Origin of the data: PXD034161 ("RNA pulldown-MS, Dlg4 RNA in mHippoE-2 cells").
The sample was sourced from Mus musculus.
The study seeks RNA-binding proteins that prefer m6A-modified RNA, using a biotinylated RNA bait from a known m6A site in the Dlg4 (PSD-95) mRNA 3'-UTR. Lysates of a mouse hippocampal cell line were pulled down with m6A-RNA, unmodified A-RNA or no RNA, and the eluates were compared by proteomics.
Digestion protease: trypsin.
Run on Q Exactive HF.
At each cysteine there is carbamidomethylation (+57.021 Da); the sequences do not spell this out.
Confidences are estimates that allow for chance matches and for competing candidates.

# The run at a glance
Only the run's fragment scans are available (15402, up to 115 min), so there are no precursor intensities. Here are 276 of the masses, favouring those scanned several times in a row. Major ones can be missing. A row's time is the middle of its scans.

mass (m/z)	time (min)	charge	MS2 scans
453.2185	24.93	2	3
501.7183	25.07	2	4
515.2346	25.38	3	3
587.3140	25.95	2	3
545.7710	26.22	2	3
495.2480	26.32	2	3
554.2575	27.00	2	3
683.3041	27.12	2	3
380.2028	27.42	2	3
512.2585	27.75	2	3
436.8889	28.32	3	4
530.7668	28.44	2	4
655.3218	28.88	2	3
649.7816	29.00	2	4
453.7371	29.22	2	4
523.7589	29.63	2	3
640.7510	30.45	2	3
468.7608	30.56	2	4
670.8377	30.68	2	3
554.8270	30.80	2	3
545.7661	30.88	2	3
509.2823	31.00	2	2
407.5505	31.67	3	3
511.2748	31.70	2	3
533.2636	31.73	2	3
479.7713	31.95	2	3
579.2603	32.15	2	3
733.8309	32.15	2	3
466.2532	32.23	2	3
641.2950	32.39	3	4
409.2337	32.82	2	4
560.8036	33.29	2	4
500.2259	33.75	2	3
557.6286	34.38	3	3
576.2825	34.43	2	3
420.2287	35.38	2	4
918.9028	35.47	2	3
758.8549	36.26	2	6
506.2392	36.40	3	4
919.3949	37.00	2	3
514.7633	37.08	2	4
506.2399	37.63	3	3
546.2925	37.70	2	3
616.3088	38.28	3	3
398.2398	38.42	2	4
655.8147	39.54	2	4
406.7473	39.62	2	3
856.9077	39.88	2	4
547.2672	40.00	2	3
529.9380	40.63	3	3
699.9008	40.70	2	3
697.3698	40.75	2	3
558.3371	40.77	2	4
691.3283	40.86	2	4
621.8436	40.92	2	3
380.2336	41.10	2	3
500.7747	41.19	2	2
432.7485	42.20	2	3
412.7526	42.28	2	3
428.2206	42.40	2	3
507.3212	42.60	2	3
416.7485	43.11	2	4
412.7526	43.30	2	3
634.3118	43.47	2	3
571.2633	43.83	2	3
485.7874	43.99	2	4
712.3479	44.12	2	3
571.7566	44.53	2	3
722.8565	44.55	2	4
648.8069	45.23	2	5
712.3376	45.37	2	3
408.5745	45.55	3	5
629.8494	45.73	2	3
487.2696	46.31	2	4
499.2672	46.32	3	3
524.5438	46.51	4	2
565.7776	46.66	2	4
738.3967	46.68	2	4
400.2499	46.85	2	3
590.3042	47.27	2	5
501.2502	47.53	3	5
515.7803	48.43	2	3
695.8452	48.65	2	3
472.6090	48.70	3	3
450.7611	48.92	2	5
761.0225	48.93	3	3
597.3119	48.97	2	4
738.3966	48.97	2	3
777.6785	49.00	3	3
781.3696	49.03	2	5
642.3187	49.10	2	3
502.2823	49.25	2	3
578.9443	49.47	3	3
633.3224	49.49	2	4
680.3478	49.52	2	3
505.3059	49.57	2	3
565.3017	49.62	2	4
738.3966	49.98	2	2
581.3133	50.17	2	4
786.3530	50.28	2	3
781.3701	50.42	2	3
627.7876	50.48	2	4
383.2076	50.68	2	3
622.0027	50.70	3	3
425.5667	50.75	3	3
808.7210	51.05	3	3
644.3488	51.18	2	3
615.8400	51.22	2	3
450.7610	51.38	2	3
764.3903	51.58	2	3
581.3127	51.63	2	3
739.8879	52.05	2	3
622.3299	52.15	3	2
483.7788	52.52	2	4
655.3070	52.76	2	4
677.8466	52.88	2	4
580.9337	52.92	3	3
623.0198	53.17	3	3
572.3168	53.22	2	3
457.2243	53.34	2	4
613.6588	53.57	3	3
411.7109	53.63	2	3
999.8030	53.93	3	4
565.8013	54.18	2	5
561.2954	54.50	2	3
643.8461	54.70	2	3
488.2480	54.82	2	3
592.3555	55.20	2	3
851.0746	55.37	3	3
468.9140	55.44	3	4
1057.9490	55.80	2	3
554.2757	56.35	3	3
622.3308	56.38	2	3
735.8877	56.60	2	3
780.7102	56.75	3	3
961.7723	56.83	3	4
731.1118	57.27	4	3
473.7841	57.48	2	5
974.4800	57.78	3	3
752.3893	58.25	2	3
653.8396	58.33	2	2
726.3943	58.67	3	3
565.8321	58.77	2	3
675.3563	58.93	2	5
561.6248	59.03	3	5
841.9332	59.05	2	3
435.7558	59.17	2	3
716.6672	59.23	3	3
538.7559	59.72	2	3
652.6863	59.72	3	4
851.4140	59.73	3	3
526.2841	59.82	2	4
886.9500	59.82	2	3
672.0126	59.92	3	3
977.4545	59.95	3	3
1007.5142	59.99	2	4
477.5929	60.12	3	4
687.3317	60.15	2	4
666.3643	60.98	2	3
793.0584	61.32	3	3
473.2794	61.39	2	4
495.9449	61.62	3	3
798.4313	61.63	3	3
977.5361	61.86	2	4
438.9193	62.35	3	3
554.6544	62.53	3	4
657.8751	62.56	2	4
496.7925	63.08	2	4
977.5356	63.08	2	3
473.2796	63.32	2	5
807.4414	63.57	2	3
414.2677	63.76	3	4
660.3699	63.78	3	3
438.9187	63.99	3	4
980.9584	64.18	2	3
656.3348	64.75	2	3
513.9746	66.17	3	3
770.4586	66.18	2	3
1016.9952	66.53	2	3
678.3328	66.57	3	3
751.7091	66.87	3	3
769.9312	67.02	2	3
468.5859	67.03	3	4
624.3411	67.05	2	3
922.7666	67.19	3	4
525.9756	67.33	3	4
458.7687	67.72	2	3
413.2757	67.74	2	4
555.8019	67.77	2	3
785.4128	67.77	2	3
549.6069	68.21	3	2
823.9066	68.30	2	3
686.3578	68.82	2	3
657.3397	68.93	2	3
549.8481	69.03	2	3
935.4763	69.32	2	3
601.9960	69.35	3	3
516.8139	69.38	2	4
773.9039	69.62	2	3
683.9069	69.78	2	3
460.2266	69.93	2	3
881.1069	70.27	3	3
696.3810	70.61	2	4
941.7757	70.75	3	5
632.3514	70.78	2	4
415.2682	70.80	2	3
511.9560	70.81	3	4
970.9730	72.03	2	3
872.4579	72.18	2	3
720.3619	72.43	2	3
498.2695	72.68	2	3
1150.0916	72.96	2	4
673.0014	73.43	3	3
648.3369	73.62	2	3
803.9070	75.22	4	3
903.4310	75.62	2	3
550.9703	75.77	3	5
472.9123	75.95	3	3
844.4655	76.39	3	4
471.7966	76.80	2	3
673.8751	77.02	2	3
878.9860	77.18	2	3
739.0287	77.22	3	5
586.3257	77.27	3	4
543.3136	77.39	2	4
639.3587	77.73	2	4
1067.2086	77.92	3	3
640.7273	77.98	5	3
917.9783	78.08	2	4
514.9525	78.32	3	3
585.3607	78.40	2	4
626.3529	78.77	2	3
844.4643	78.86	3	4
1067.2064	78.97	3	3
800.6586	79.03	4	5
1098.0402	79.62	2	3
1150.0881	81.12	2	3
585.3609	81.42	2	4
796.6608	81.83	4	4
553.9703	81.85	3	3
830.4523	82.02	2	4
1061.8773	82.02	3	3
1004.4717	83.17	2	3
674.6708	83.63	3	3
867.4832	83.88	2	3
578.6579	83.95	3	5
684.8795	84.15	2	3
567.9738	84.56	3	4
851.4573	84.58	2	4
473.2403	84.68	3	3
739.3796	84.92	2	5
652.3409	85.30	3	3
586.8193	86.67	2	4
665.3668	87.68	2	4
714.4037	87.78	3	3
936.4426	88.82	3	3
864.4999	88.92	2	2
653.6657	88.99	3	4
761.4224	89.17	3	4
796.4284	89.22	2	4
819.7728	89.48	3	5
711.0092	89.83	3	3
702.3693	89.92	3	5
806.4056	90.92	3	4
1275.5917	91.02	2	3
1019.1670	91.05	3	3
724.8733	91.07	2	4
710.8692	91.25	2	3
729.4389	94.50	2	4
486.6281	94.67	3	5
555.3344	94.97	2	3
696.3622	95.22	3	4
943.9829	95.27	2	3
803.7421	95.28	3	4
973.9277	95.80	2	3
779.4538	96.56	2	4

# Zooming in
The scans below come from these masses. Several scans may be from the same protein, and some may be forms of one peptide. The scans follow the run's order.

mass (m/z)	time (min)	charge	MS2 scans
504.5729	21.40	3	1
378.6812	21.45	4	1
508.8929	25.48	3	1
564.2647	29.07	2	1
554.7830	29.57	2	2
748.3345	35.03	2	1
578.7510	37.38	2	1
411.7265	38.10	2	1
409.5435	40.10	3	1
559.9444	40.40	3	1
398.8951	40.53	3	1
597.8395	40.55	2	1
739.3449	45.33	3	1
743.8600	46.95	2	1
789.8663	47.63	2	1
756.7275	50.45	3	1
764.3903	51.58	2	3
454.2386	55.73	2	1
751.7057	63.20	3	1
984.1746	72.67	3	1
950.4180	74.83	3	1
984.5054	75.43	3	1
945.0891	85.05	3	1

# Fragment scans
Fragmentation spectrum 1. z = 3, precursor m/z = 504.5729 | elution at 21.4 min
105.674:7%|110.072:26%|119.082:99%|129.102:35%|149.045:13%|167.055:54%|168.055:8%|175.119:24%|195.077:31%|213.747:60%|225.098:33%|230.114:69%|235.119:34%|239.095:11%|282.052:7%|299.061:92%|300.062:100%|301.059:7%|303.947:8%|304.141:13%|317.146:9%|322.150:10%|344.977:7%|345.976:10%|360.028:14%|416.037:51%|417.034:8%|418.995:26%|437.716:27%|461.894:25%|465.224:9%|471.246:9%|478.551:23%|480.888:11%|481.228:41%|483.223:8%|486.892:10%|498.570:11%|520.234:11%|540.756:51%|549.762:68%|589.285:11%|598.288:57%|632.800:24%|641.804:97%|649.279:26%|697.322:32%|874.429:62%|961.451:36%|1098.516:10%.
ID: TQSPHSPKEESER (99%)
Identified fragments: y1 at 175.119; y4 at 520.234; y5 at 649.279; y7 at 874.429; y7++ at 437.716; y8 at 961.451; y8++ at 481.228; y9 at 1098.516; y9++ at 549.762; y10++ at 598.288; y11++ at 641.804; b2 at 230.114; b3 at 317.146; y9-H2O++ at 540.756; y10-H2O++ at 589.285; y11-H2O++ at 632.800; y12-NH3++ at 697.322; precursor-H2O+++ at 498.570; HS internal at 225.098; PH internal at 235.119; SPH-H2O internal at 304.141; SPH internal at 322.150; H immonium at 110.072

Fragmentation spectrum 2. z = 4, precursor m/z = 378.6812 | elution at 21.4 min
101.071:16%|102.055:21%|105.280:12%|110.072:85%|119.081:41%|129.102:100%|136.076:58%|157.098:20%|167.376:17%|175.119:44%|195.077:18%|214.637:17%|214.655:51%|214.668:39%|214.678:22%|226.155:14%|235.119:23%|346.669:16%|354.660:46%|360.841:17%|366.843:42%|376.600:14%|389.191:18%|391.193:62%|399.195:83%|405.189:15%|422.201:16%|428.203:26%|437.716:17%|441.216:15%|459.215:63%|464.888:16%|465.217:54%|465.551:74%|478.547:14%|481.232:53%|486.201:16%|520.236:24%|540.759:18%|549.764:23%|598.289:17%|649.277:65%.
The same neutral mass as scan 1, at another charge and at about the same time. Recurring here: that scan's y1, y4, y5, y7++, y8++, y9++ and y10++.
ID: TQSPHSPKEESER (99%)
Identified fragments: y1 at 175.119; y3 at 391.193; y4 at 520.236; y5 at 649.277; y6++ at 389.191; y7++ at 437.716; y8++ at 481.232; y9++ at 549.764; y9+++ at 366.843; y10++ at 598.289; y10+++ at 399.195; y11+++ at 428.203; y9-H2O++ at 540.759; PK internal at 226.155; PH internal at 235.119; Q immonium at 101.071; E immonium at 102.055; H immonium at 110.072

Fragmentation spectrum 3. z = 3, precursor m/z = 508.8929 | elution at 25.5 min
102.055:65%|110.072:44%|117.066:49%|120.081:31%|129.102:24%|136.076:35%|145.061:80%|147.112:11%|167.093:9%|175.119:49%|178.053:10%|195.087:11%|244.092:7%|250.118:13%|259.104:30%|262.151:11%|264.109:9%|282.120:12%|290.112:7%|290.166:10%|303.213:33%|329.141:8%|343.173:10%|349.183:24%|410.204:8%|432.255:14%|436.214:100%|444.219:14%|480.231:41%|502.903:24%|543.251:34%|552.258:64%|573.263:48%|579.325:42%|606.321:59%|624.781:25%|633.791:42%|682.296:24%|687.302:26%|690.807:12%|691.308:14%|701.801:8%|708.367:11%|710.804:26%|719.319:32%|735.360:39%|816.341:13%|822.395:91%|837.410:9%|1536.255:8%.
ID: SGNYSGHSEGISSSR (99%)
Identified fragments: y1 at 175.119; y2 at 262.151; y3 at 349.183; y4 at 436.214; y6 at 606.321; y7 at 735.360; y8 at 822.395; y9++ at 480.231; y11++ at 552.258; y12++ at 633.791; y13++ at 690.807; y14++ at 719.319; b2 at 145.061; b3 at 259.104; y11-H2O++ at 543.251; y12-H2O++ at 624.781; y13-NH3++ at 682.296; y14-NH3++ at 710.804; a2 at 117.066; GH-CO internal at 167.093; GH internal at 195.087; SGH-H2O internal at 264.109; SGH internal at 282.120; E immonium at 102.055; H immonium at 110.072; Y immonium at 136.076; y13++ isotope at 691.308

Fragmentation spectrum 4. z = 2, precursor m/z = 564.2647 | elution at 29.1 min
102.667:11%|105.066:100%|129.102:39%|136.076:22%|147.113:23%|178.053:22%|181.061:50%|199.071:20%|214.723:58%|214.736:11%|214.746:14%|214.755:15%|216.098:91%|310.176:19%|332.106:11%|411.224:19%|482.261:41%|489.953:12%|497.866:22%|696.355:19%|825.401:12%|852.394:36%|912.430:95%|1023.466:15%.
ID: SQSEDVATYK (99%)
Identified fragments: y1 at 147.113; y2 at 310.176; y3 at 411.224; y4 at 482.261; y6 at 696.355; y7 at 825.401; y8 at 912.430; b2 at 216.098; y1-H2O at 129.102; y9-NH3 at 1023.466; b2-NH3 at 199.071; SED internal at 332.106; Y immonium at 136.076

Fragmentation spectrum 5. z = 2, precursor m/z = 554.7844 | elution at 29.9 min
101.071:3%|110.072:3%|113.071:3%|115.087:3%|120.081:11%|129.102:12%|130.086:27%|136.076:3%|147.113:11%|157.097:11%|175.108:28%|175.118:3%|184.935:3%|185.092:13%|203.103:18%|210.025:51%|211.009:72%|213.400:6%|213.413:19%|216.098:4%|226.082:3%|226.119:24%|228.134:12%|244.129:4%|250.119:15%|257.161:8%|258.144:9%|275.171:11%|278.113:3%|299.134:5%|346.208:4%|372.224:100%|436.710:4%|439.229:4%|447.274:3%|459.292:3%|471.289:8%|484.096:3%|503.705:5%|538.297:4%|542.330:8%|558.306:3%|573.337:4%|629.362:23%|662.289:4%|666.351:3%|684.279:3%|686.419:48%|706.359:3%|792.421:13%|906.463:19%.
ID: TTNYSAVPQK (99%)
Identified fragments: y1 at 147.113; y2 at 275.171; y3 at 372.224; y4 at 471.289; y5 at 542.330; y6 at 629.362; y7 at 792.421; y8 at 906.463; b2 at 203.103; y1-H2O at 129.102; y1-NH3 at 130.086; y2-H2O at 257.161; y2-NH3 at 258.144; b2-H2O at 185.092; b3-H2O at 299.134; a2 at 175.108; TN internal at 216.098; PQ internal at 226.119; NY-CO internal at 250.119; NY internal at 278.113; Q immonium at 101.071; Y immonium at 136.076

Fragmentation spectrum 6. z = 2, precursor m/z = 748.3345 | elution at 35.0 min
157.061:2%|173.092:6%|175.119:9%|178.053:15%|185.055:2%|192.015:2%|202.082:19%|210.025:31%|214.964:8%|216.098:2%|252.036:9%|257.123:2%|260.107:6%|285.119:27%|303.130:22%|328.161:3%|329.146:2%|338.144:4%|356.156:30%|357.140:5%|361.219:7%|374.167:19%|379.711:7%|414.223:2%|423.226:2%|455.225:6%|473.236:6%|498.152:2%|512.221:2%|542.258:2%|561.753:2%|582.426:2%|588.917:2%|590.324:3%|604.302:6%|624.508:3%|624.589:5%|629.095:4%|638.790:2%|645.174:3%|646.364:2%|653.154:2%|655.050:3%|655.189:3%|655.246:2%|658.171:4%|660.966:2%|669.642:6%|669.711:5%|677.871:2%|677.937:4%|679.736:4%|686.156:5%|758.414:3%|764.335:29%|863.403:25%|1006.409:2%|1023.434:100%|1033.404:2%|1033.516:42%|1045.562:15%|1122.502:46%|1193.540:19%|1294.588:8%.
ID: SNTAVCVCNESVR (99%)
Identified fragments: y1 at 175.119; y3 at 361.219; y5 at 604.302; y6 at 764.335; y7 at 863.403; y8 at 1023.434; y8++ at 512.221; y9 at 1122.502; y9++ at 561.753; y10 at 1193.540; y11 at 1294.588; b2 at 202.082; b3 at 303.130; b4 at 374.167; b5 at 473.236; b9 at 1006.409; y11-H2O++ at 638.790; b2-NH3 at 185.055; b3-H2O at 285.119; b4-H2O at 356.156; b4-NH3 at 357.140; b5-H2O at 455.225; TA internal at 173.092; NT internal at 216.098; VC internal at 260.107

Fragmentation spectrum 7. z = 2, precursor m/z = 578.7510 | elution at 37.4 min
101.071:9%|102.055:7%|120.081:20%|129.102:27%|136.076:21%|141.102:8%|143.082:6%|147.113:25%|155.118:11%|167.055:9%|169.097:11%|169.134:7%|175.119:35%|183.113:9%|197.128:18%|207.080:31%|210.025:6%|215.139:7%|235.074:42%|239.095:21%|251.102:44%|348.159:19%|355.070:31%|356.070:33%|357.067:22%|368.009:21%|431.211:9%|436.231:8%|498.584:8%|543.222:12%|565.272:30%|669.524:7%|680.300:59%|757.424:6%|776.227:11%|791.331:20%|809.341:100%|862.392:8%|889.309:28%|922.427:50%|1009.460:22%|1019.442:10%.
ID: M[Oxidation]SIEDENFR (99%)
Identified fragments: y1 at 175.119; y3 at 436.231; y4 at 565.272; y5 at 680.300; y6 at 809.341; y7 at 922.427; y8 at 1009.460; b2 at 235.074; b3 at 348.159; y6-H2O at 791.331; a2 at 207.080; E immonium at 102.055; F immonium at 120.081

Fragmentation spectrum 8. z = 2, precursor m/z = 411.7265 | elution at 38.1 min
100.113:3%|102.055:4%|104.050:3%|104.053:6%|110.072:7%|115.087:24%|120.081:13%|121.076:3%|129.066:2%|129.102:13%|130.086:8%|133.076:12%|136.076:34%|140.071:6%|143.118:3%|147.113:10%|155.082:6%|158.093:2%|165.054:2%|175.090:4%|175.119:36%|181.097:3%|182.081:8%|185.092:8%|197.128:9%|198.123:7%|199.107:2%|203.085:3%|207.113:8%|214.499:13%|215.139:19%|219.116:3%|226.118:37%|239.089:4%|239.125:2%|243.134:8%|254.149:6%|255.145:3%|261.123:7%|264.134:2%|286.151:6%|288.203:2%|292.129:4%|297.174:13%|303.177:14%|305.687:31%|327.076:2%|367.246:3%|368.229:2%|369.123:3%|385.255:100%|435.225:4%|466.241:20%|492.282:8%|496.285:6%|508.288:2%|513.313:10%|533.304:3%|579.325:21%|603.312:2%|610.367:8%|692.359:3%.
ID: [Gln->pyro-Glu]-QTPQPLR (99%)
Identified fragments: y1 at 175.119; y2 at 288.203; y3 at 385.255; y4 at 513.313; y5 at 610.367; y5++ at 305.687; y1-NH3 at 158.093; y3-H2O at 367.246; y3-NH3 at 368.229; y4-NH3 at 496.285; y5-NH3++ at 297.174; b3-H2O at 292.129; a2 at 185.092

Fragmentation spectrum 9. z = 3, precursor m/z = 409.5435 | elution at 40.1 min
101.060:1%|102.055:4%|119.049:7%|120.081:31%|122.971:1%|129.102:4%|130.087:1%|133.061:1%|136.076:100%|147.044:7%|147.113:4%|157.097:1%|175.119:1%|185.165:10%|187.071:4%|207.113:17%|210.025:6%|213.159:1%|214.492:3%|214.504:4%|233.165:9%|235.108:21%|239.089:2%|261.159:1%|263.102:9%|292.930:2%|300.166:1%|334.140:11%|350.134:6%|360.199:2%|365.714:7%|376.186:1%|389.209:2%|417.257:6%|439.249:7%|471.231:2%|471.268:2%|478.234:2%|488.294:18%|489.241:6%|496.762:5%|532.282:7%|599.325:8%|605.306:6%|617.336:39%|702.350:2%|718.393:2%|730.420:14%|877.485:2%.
ID: YADFIEANRK (99%)
Identified fragments: y1 at 147.113; y3 at 417.257; y4 at 488.294; y5 at 617.336; y6 at 730.420; y6++ at 365.714; y7 at 877.485; y7++ at 439.249; y8++ at 496.762; y9++ at 532.282; b2 at 235.108; b3 at 350.134; y1-H2O at 129.102; y1-NH3 at 130.087; y4-NH3 at 471.268; y5-H2O at 599.325; y5-H2O++ at 300.166; a2 at 207.113; AD internal at 187.071; FI-CO internal at 233.165; FI internal at 261.159; DF internal at 263.102; ADF internal at 334.140; DFI internal at 376.186; EANR internal at 471.231; E immonium at 102.055; F immonium at 120.081; Y immonium at 136.076

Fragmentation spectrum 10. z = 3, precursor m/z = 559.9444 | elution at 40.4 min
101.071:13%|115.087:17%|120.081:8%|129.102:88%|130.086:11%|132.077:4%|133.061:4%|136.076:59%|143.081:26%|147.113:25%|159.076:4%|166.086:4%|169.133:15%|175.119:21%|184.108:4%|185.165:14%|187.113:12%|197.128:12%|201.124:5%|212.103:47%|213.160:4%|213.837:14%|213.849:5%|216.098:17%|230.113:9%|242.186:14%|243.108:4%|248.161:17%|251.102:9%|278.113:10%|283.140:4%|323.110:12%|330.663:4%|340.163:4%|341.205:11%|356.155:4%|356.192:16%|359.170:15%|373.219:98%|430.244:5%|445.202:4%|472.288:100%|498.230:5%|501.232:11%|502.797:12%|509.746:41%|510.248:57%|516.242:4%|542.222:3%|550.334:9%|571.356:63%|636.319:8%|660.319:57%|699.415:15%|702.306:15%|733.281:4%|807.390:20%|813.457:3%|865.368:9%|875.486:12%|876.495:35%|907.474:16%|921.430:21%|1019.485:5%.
ID: AASQSAADYNQVVPTR (99%)
Identified fragments: y1 at 175.119; y3 at 373.219; y3++ at 187.113; y4 at 472.288; y5 at 571.356; y6 at 699.415; y7 at 813.457; b2 at 143.081; b3 at 230.113; b5 at 445.202; b6 at 516.242; b8 at 702.306; b9 at 865.368; y3-NH3 at 356.192; y6-H2O++ at 341.205; b3-H2O at 212.103; b4-H2O at 340.163; b6-H2O at 498.230; a2 at 115.087; AS internal at 159.076; VP-CO internal at 169.133; VP internal at 197.128; SQ internal at 216.098; NQ internal at 243.108; YN internal at 278.113; Q immonium at 101.071; Y immonium at 136.076

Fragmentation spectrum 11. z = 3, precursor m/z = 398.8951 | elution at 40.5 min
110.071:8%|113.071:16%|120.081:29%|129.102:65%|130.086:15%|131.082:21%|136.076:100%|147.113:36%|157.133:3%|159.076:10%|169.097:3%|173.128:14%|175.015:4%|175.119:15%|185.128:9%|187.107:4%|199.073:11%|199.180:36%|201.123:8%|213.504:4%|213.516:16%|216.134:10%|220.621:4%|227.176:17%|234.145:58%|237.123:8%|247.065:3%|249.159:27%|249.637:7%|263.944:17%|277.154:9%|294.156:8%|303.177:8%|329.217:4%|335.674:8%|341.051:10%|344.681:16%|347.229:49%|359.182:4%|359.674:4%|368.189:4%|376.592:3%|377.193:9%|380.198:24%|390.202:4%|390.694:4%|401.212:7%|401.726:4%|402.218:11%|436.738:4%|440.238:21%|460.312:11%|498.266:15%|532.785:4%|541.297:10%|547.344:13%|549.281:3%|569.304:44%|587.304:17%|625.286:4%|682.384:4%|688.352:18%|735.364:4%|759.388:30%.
ID: IKEYNSLLSK (99%)
Identified fragments: y1 at 147.113; y2 at 234.145; y3 at 347.229; y4 at 460.312; y5 at 547.344; y9++ at 541.297; b6 at 735.364; b6++ at 368.189; y1-H2O at 129.102; y1-NH3 at 130.086; y2-H2O at 216.134; y3-H2O at 329.217; y9-NH3++ at 532.785; b6-H2O++ at 359.182; b6-NH3++ at 359.674; Y immonium at 136.076
Another precursor seems to contribute: GTYLATFHQR, charge 3, m/z 398.54; its peaks: b2 at 159.076; y1 at 175.119; y2 at 303.177; y3 at 440.238; y4 at 587.304; y5 at 688.352; y6 at 759.388

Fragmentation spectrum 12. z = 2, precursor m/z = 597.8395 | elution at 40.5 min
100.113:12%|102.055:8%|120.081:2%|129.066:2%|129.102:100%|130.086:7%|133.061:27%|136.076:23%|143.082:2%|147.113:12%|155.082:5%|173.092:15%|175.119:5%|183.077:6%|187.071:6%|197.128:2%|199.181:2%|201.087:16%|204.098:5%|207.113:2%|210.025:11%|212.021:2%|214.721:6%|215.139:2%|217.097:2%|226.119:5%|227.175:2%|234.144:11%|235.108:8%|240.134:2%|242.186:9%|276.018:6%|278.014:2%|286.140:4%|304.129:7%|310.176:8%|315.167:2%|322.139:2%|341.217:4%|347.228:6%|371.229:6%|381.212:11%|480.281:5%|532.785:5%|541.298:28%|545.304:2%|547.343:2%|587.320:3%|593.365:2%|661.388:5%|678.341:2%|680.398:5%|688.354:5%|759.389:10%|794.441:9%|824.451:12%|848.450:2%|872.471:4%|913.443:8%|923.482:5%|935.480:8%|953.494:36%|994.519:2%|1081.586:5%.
The same neutral mass as scan 11, in a different charge state and at about the same time. Recurring here: that scan's y1, y2, y3, y5 and y9++.
ID: IKEYNSLLSK (99%)
Identified fragments: y1 at 147.113; y2 at 234.144; y3 at 347.228; y5 at 547.343; y6 at 661.388; y7 at 824.451; y8 at 953.494; y9 at 1081.586; y9++ at 541.298; b2 at 242.186; b3 at 371.229; b7 at 848.450; y1-H2O at 129.102; y1-NH3 at 130.086; y8-H2O at 935.480; y9-NH3++ at 532.785; NSL internal at 315.167; E immonium at 102.055; Y immonium at 136.076
Another precursor seems to contribute: GTYLATFHQR, charge 2, m/z 597.31; its peaks: y1 at 175.119; b3 at 322.139; y5 at 688.354; y6 at 759.389; y7 at 872.471

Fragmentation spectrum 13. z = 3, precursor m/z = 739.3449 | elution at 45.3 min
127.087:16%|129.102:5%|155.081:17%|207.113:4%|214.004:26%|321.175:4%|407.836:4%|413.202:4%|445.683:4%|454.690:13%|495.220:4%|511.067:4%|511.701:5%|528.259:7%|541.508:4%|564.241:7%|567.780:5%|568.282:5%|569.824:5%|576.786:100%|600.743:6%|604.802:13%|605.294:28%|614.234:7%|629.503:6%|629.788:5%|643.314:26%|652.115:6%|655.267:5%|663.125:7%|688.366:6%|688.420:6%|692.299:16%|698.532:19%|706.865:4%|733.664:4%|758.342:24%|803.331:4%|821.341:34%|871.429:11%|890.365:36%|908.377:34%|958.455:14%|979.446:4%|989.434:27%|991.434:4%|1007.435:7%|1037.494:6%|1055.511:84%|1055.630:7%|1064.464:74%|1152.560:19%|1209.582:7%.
ID: [Gln->pyro-Glu]-QLSHDQESVGPPSLDGQHSSK (99%)
Identified fragments: y3 at 321.175; y6 at 643.314; y7 at 758.342; y8 at 871.429; y9 at 958.455; y10 at 1055.511; y10++ at 528.259; y11 at 1152.560; y11++ at 576.786; y12 at 1209.582; y12++ at 605.294; b5 at 564.241; b6 at 692.299; b7 at 821.341; b8 at 908.377; b8++ at 454.690; b9 at 1007.435; b10 at 1064.464; b12++ at 629.788; y1-H2O at 129.102; y5-H2O at 568.282; y10-H2O at 1037.494; y11-H2O++ at 567.780; b2-H2O at 207.113; b7-H2O at 803.331; b8-H2O at 890.365; b8-H2O++ at 445.683; b9-H2O at 989.434; b9-H2O++ at 495.220; a9 at 979.446; precursor-NH3+++ at 733.664; GP-CO internal at 127.087; GP internal at 155.081; PSLD internal at 413.202

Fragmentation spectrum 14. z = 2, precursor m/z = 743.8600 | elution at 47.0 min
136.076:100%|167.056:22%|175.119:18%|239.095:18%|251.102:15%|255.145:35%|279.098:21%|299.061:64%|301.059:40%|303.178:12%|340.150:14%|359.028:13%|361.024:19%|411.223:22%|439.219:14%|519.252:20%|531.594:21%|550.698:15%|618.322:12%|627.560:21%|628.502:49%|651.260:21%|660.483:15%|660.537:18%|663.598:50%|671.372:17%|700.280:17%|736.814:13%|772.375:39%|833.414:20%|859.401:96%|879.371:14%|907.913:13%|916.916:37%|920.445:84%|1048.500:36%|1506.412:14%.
ID: [Gln->pyro-Glu]-QLDVQSSQVSEAGR (99%)
Identified fragments: y1 at 175.119; y3 at 303.178; y5 at 519.252; y6 at 618.322; y8 at 833.414; y9 at 920.445; y10 at 1048.500; b3 at 340.150; b4 at 439.219; a4 at 411.223

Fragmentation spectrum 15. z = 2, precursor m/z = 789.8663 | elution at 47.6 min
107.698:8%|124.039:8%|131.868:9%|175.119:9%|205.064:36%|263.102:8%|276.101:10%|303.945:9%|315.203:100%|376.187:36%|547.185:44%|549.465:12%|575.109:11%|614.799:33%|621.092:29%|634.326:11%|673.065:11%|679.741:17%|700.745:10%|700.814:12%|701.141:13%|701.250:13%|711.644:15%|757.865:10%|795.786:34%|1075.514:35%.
ID: GM[Oxidation]ADIDIQDDKWR (90%)
Identified fragments: y1 at 175.119; y8 at 1075.514; b2 at 205.064; b3 at 276.101; precursor-CH4SO++ at 757.865

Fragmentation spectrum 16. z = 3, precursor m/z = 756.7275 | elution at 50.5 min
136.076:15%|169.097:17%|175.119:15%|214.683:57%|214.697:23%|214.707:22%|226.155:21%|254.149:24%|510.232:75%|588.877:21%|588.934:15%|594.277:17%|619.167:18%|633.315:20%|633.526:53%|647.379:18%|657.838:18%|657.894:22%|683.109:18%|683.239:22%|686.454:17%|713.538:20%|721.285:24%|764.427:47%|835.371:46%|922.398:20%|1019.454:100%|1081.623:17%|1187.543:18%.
ID: ASILTPKPVSSPAPSSN[Deamidated]GQLCR (85%)
Identified fragments: y1 at 175.119; y5 at 633.315; y7 at 835.371; y8 at 922.398; y9 at 1019.454; y9++ at 510.232; y11 at 1187.543; y11++ at 594.277; b11 at 1081.623; b3-H2O at 254.149; PA internal at 169.097; PK internal at 226.155

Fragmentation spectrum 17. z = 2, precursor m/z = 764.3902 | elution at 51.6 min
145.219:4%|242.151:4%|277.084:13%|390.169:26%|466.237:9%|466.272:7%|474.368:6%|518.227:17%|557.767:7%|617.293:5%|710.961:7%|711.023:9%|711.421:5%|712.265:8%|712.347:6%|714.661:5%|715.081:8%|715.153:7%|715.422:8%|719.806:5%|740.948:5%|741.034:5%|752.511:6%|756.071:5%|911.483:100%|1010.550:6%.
ID: M[Oxidation]EIQVPPSPTDVAK (90%)
Identified fragments: y9 at 911.483; y10 at 1010.550; b2 at 277.084; b3 at 390.169; b4 at 518.227; b5 at 617.293; IQ internal at 242.151

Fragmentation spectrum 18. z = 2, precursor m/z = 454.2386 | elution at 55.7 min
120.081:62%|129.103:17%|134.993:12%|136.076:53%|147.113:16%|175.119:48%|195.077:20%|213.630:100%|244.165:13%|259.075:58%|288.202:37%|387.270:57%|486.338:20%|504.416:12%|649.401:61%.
ID: [Gln->pyro-Glu]-QM[Oxidation]YVVLR (99%)
Identified fragments: y1 at 175.119; y2 at 288.202; y3 at 387.270; y4 at 486.338; y5 at 649.401; b2 at 259.075; b2-CH4SO at 195.077; Y immonium at 136.076

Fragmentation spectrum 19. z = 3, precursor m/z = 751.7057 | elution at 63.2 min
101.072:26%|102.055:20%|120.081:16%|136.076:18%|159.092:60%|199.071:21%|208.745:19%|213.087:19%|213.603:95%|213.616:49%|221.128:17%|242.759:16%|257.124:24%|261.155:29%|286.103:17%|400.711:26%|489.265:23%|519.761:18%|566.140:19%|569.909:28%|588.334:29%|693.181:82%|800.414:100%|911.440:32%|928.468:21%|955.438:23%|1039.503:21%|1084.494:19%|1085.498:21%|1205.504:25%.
ID: NGDINLQEAEIQQPDVLDNK (90%)
Identified fragments: y2 at 261.155; y4 at 489.265; y5 at 588.334; y7 at 800.414; y7++ at 400.711; y8 at 928.468; b9 at 955.438; b10 at 1084.494; y8-NH3 at 911.440; y9-NH3 at 1039.503; y9-H2O++ at 519.761; Q immonium at 101.072; E immonium at 102.055; b10 isotope at 1085.498

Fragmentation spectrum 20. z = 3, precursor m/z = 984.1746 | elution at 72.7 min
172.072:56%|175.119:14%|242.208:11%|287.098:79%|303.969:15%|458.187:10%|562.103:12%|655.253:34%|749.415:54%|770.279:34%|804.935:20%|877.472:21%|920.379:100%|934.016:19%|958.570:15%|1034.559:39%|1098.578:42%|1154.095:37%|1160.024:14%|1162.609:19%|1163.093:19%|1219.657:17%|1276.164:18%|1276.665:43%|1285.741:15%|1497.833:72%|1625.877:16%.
Compared with scan 19, the neutral mass is about 697.41 Da heavier. Moved by the same mass, divided by the ion's charge: scan 19's y2 to 958.570 (y8 here), y5 to 1285.741 (y11 here), y7 to 1497.833 (y13 here), y7++ to 749.415 (y13++ here), y8 to 1625.877 (y14 here).
ID: NGDINLQEAEIQQPDVLDNKESVILR (90%)
Identified fragments: y1 at 175.119; y8 at 958.570; y11 at 1285.741; y13 at 1497.833; y13++ at 749.415; y14 at 1625.877; y15++ at 877.472; y16++ at 934.016; y19++ at 1098.578; y20++ at 1162.609; y22++ at 1276.164; b2 at 172.072; b3 at 287.098; y14-NH3++ at 804.935; y20-NH3++ at 1154.095; QEAE internal at 458.187; y22++ isotope at 1276.665

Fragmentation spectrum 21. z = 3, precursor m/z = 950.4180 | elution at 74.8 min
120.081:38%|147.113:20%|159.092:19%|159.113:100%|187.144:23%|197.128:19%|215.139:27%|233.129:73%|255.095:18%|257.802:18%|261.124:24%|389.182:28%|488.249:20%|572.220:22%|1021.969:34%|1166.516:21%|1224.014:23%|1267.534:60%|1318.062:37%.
ID: LTTSDCECLFQAEDRDDM[Oxidation]LSWIK (90%)
Identified fragments: y1 at 147.113; y16++ at 1021.969; y18++ at 1166.516; y19++ at 1224.014; y20++ at 1267.534; y21++ at 1318.062; b2 at 215.139; b2-H2O at 197.128; a2 at 187.144; F immonium at 120.081; W immonium at 159.092

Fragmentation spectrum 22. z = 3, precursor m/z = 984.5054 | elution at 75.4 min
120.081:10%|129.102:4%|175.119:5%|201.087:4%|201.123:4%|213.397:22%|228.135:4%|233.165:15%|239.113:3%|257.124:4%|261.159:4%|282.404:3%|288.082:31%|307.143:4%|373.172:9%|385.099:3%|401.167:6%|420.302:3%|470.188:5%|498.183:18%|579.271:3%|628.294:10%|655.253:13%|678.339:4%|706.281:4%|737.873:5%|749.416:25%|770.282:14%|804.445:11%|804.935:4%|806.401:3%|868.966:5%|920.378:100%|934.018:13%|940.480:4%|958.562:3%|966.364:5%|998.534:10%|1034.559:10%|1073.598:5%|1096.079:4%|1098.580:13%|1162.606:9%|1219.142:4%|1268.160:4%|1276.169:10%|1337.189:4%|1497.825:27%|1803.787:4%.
Compared with scan 20, this peptide measures about 0.99 Da heavier. The peaks in common include that scan's y1, y8, y13, y13++, y16++, y19++, y20++ and y22++. Moved by the same mass: scan 20's b3 to 288.082.
ID: N[Deamidated]GDINLQEAEIQQPDVLDNKESVILR (85%)
Identified fragments: y1 at 175.119; y8 at 958.562; y9 at 1073.598; y13 at 1497.825; y13++ at 749.416; y16++ at 934.018; y17++ at 998.534; y19++ at 1098.580; y20++ at 1162.606; y21++ at 1219.142; y22++ at 1276.169; b3 at 288.082; b4 at 401.167; b6 at 628.294; y14-H2O++ at 804.445; y14-NH3++ at 804.935; y15-NH3++ at 868.966; b5-NH3 at 498.183; a4 at 373.172; EA internal at 201.087; IN internal at 228.135; QQ internal at 257.124

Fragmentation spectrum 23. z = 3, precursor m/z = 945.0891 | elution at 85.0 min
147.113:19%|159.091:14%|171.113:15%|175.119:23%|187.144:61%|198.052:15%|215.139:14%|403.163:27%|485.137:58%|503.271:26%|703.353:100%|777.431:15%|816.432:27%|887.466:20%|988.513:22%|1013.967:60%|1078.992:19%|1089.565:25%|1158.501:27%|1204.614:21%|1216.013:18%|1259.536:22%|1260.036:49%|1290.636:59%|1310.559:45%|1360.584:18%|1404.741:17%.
Compared with scan 21, the neutral mass is about 15.99 Da lighter. The peaks in common include that scan's b2 and y1. Shifted by that mass, divided by the ion's charge: that scan's y16++ to 1013.967, y18++ to 1158.501, y19++ to 1216.013, y20++ to 1259.536.
ID: LTTSDCECLFQAEDRDDMLSWIK (90%)
Identified fragments: y1 at 147.113; y6 at 777.431; y16++ at 1013.967; y18++ at 1158.501; y19++ at 1216.013; y20++ at 1259.536; y22++ at 1360.584; b2 at 215.139; a2 at 187.144; ECL internal at 403.163; W immonium at 159.091; y20++ isotope at 1260.036

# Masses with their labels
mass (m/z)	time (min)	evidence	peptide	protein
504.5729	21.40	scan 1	TQSPHSPKEESER	Arhgap21
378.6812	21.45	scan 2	TQSPHSPKEESER	Arhgap21
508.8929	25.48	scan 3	SGNYSGHSEGISSSR	Arhgap21
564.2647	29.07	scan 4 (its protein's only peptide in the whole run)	SQSEDVATYK	Kat2a (rests on one peptide)
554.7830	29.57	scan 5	TTNYSAVPQK	Zc3h14
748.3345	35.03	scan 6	SNTAVCVCNESVR	Arhgap21
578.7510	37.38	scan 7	M[Oxidation]SIEDENFR	Zc3h14
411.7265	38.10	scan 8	[Gln->pyro-Glu]-QTPQPLR	Arhgap21
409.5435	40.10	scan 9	YADFIEANRK	Arhgap21
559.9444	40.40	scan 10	AASQSAADYNQVVPTR	Arhgap21
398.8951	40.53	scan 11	IKEYNSLLSK	Arhgap21
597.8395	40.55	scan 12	IKEYNSLLSK	Arhgap21
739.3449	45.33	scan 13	[Gln->pyro-Glu]-QLSHDQESVGPPSLDGQHSSK	Arhgap21
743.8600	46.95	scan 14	[Gln->pyro-Glu]-QLDVQSSQVSEAGR	Zc3h14
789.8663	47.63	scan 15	GM[Oxidation]ADIDIQDDKWR	Arhgap21
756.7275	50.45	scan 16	ASILTPKPVSSPAPSSN[Deamidated]GQLCR	Zc3h14
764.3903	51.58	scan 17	M[Oxidation]EIQVPPSPTDVAK	Arhgap21
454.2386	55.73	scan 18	[Gln->pyro-Glu]-QM[Oxidation]YVVLR	Arhgap21
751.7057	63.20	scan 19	NGDINLQEAEIQQPDVLDNK	Arhgap21
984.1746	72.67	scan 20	NGDINLQEAEIQQPDVLDNKESVILR	Arhgap21
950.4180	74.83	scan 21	LTTSDCECLFQAEDRDDM[Oxidation]LSWIK	Arhgap21
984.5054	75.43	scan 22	N[Deamidated]GDINLQEAEIQQPDVLDNKESVILR	Arhgap21
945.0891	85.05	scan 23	LTTSDCECLFQAEDRDDMLSWIK	Arhgap21

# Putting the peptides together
- Scans 1, 2, 3, 6, 8, 9, 10, 11, 12, 13, 15, 17, 18, 19, 20, 21, 22 and 23: 14 peptides of Rho GTPase-activating protein 21 (Arhgap21, Q6DFV3). These scans cover residues 242-268, 343-357, 412-427, 707-732, 740-746, 849-869, 954-960, 1005-1027, 1052-1061, 1088-1100, 1196-1208 and 1234-1243 of its 1945 residues.
- Scans 5, 7, 14 and 16: 4 peptides of Zinc finger CCCH domain-containing protein 14 (Zc3h14, Q8BJ05). These scans cover residues 246-259, 284-292, 369-378 and 661-682 of its 735 residues.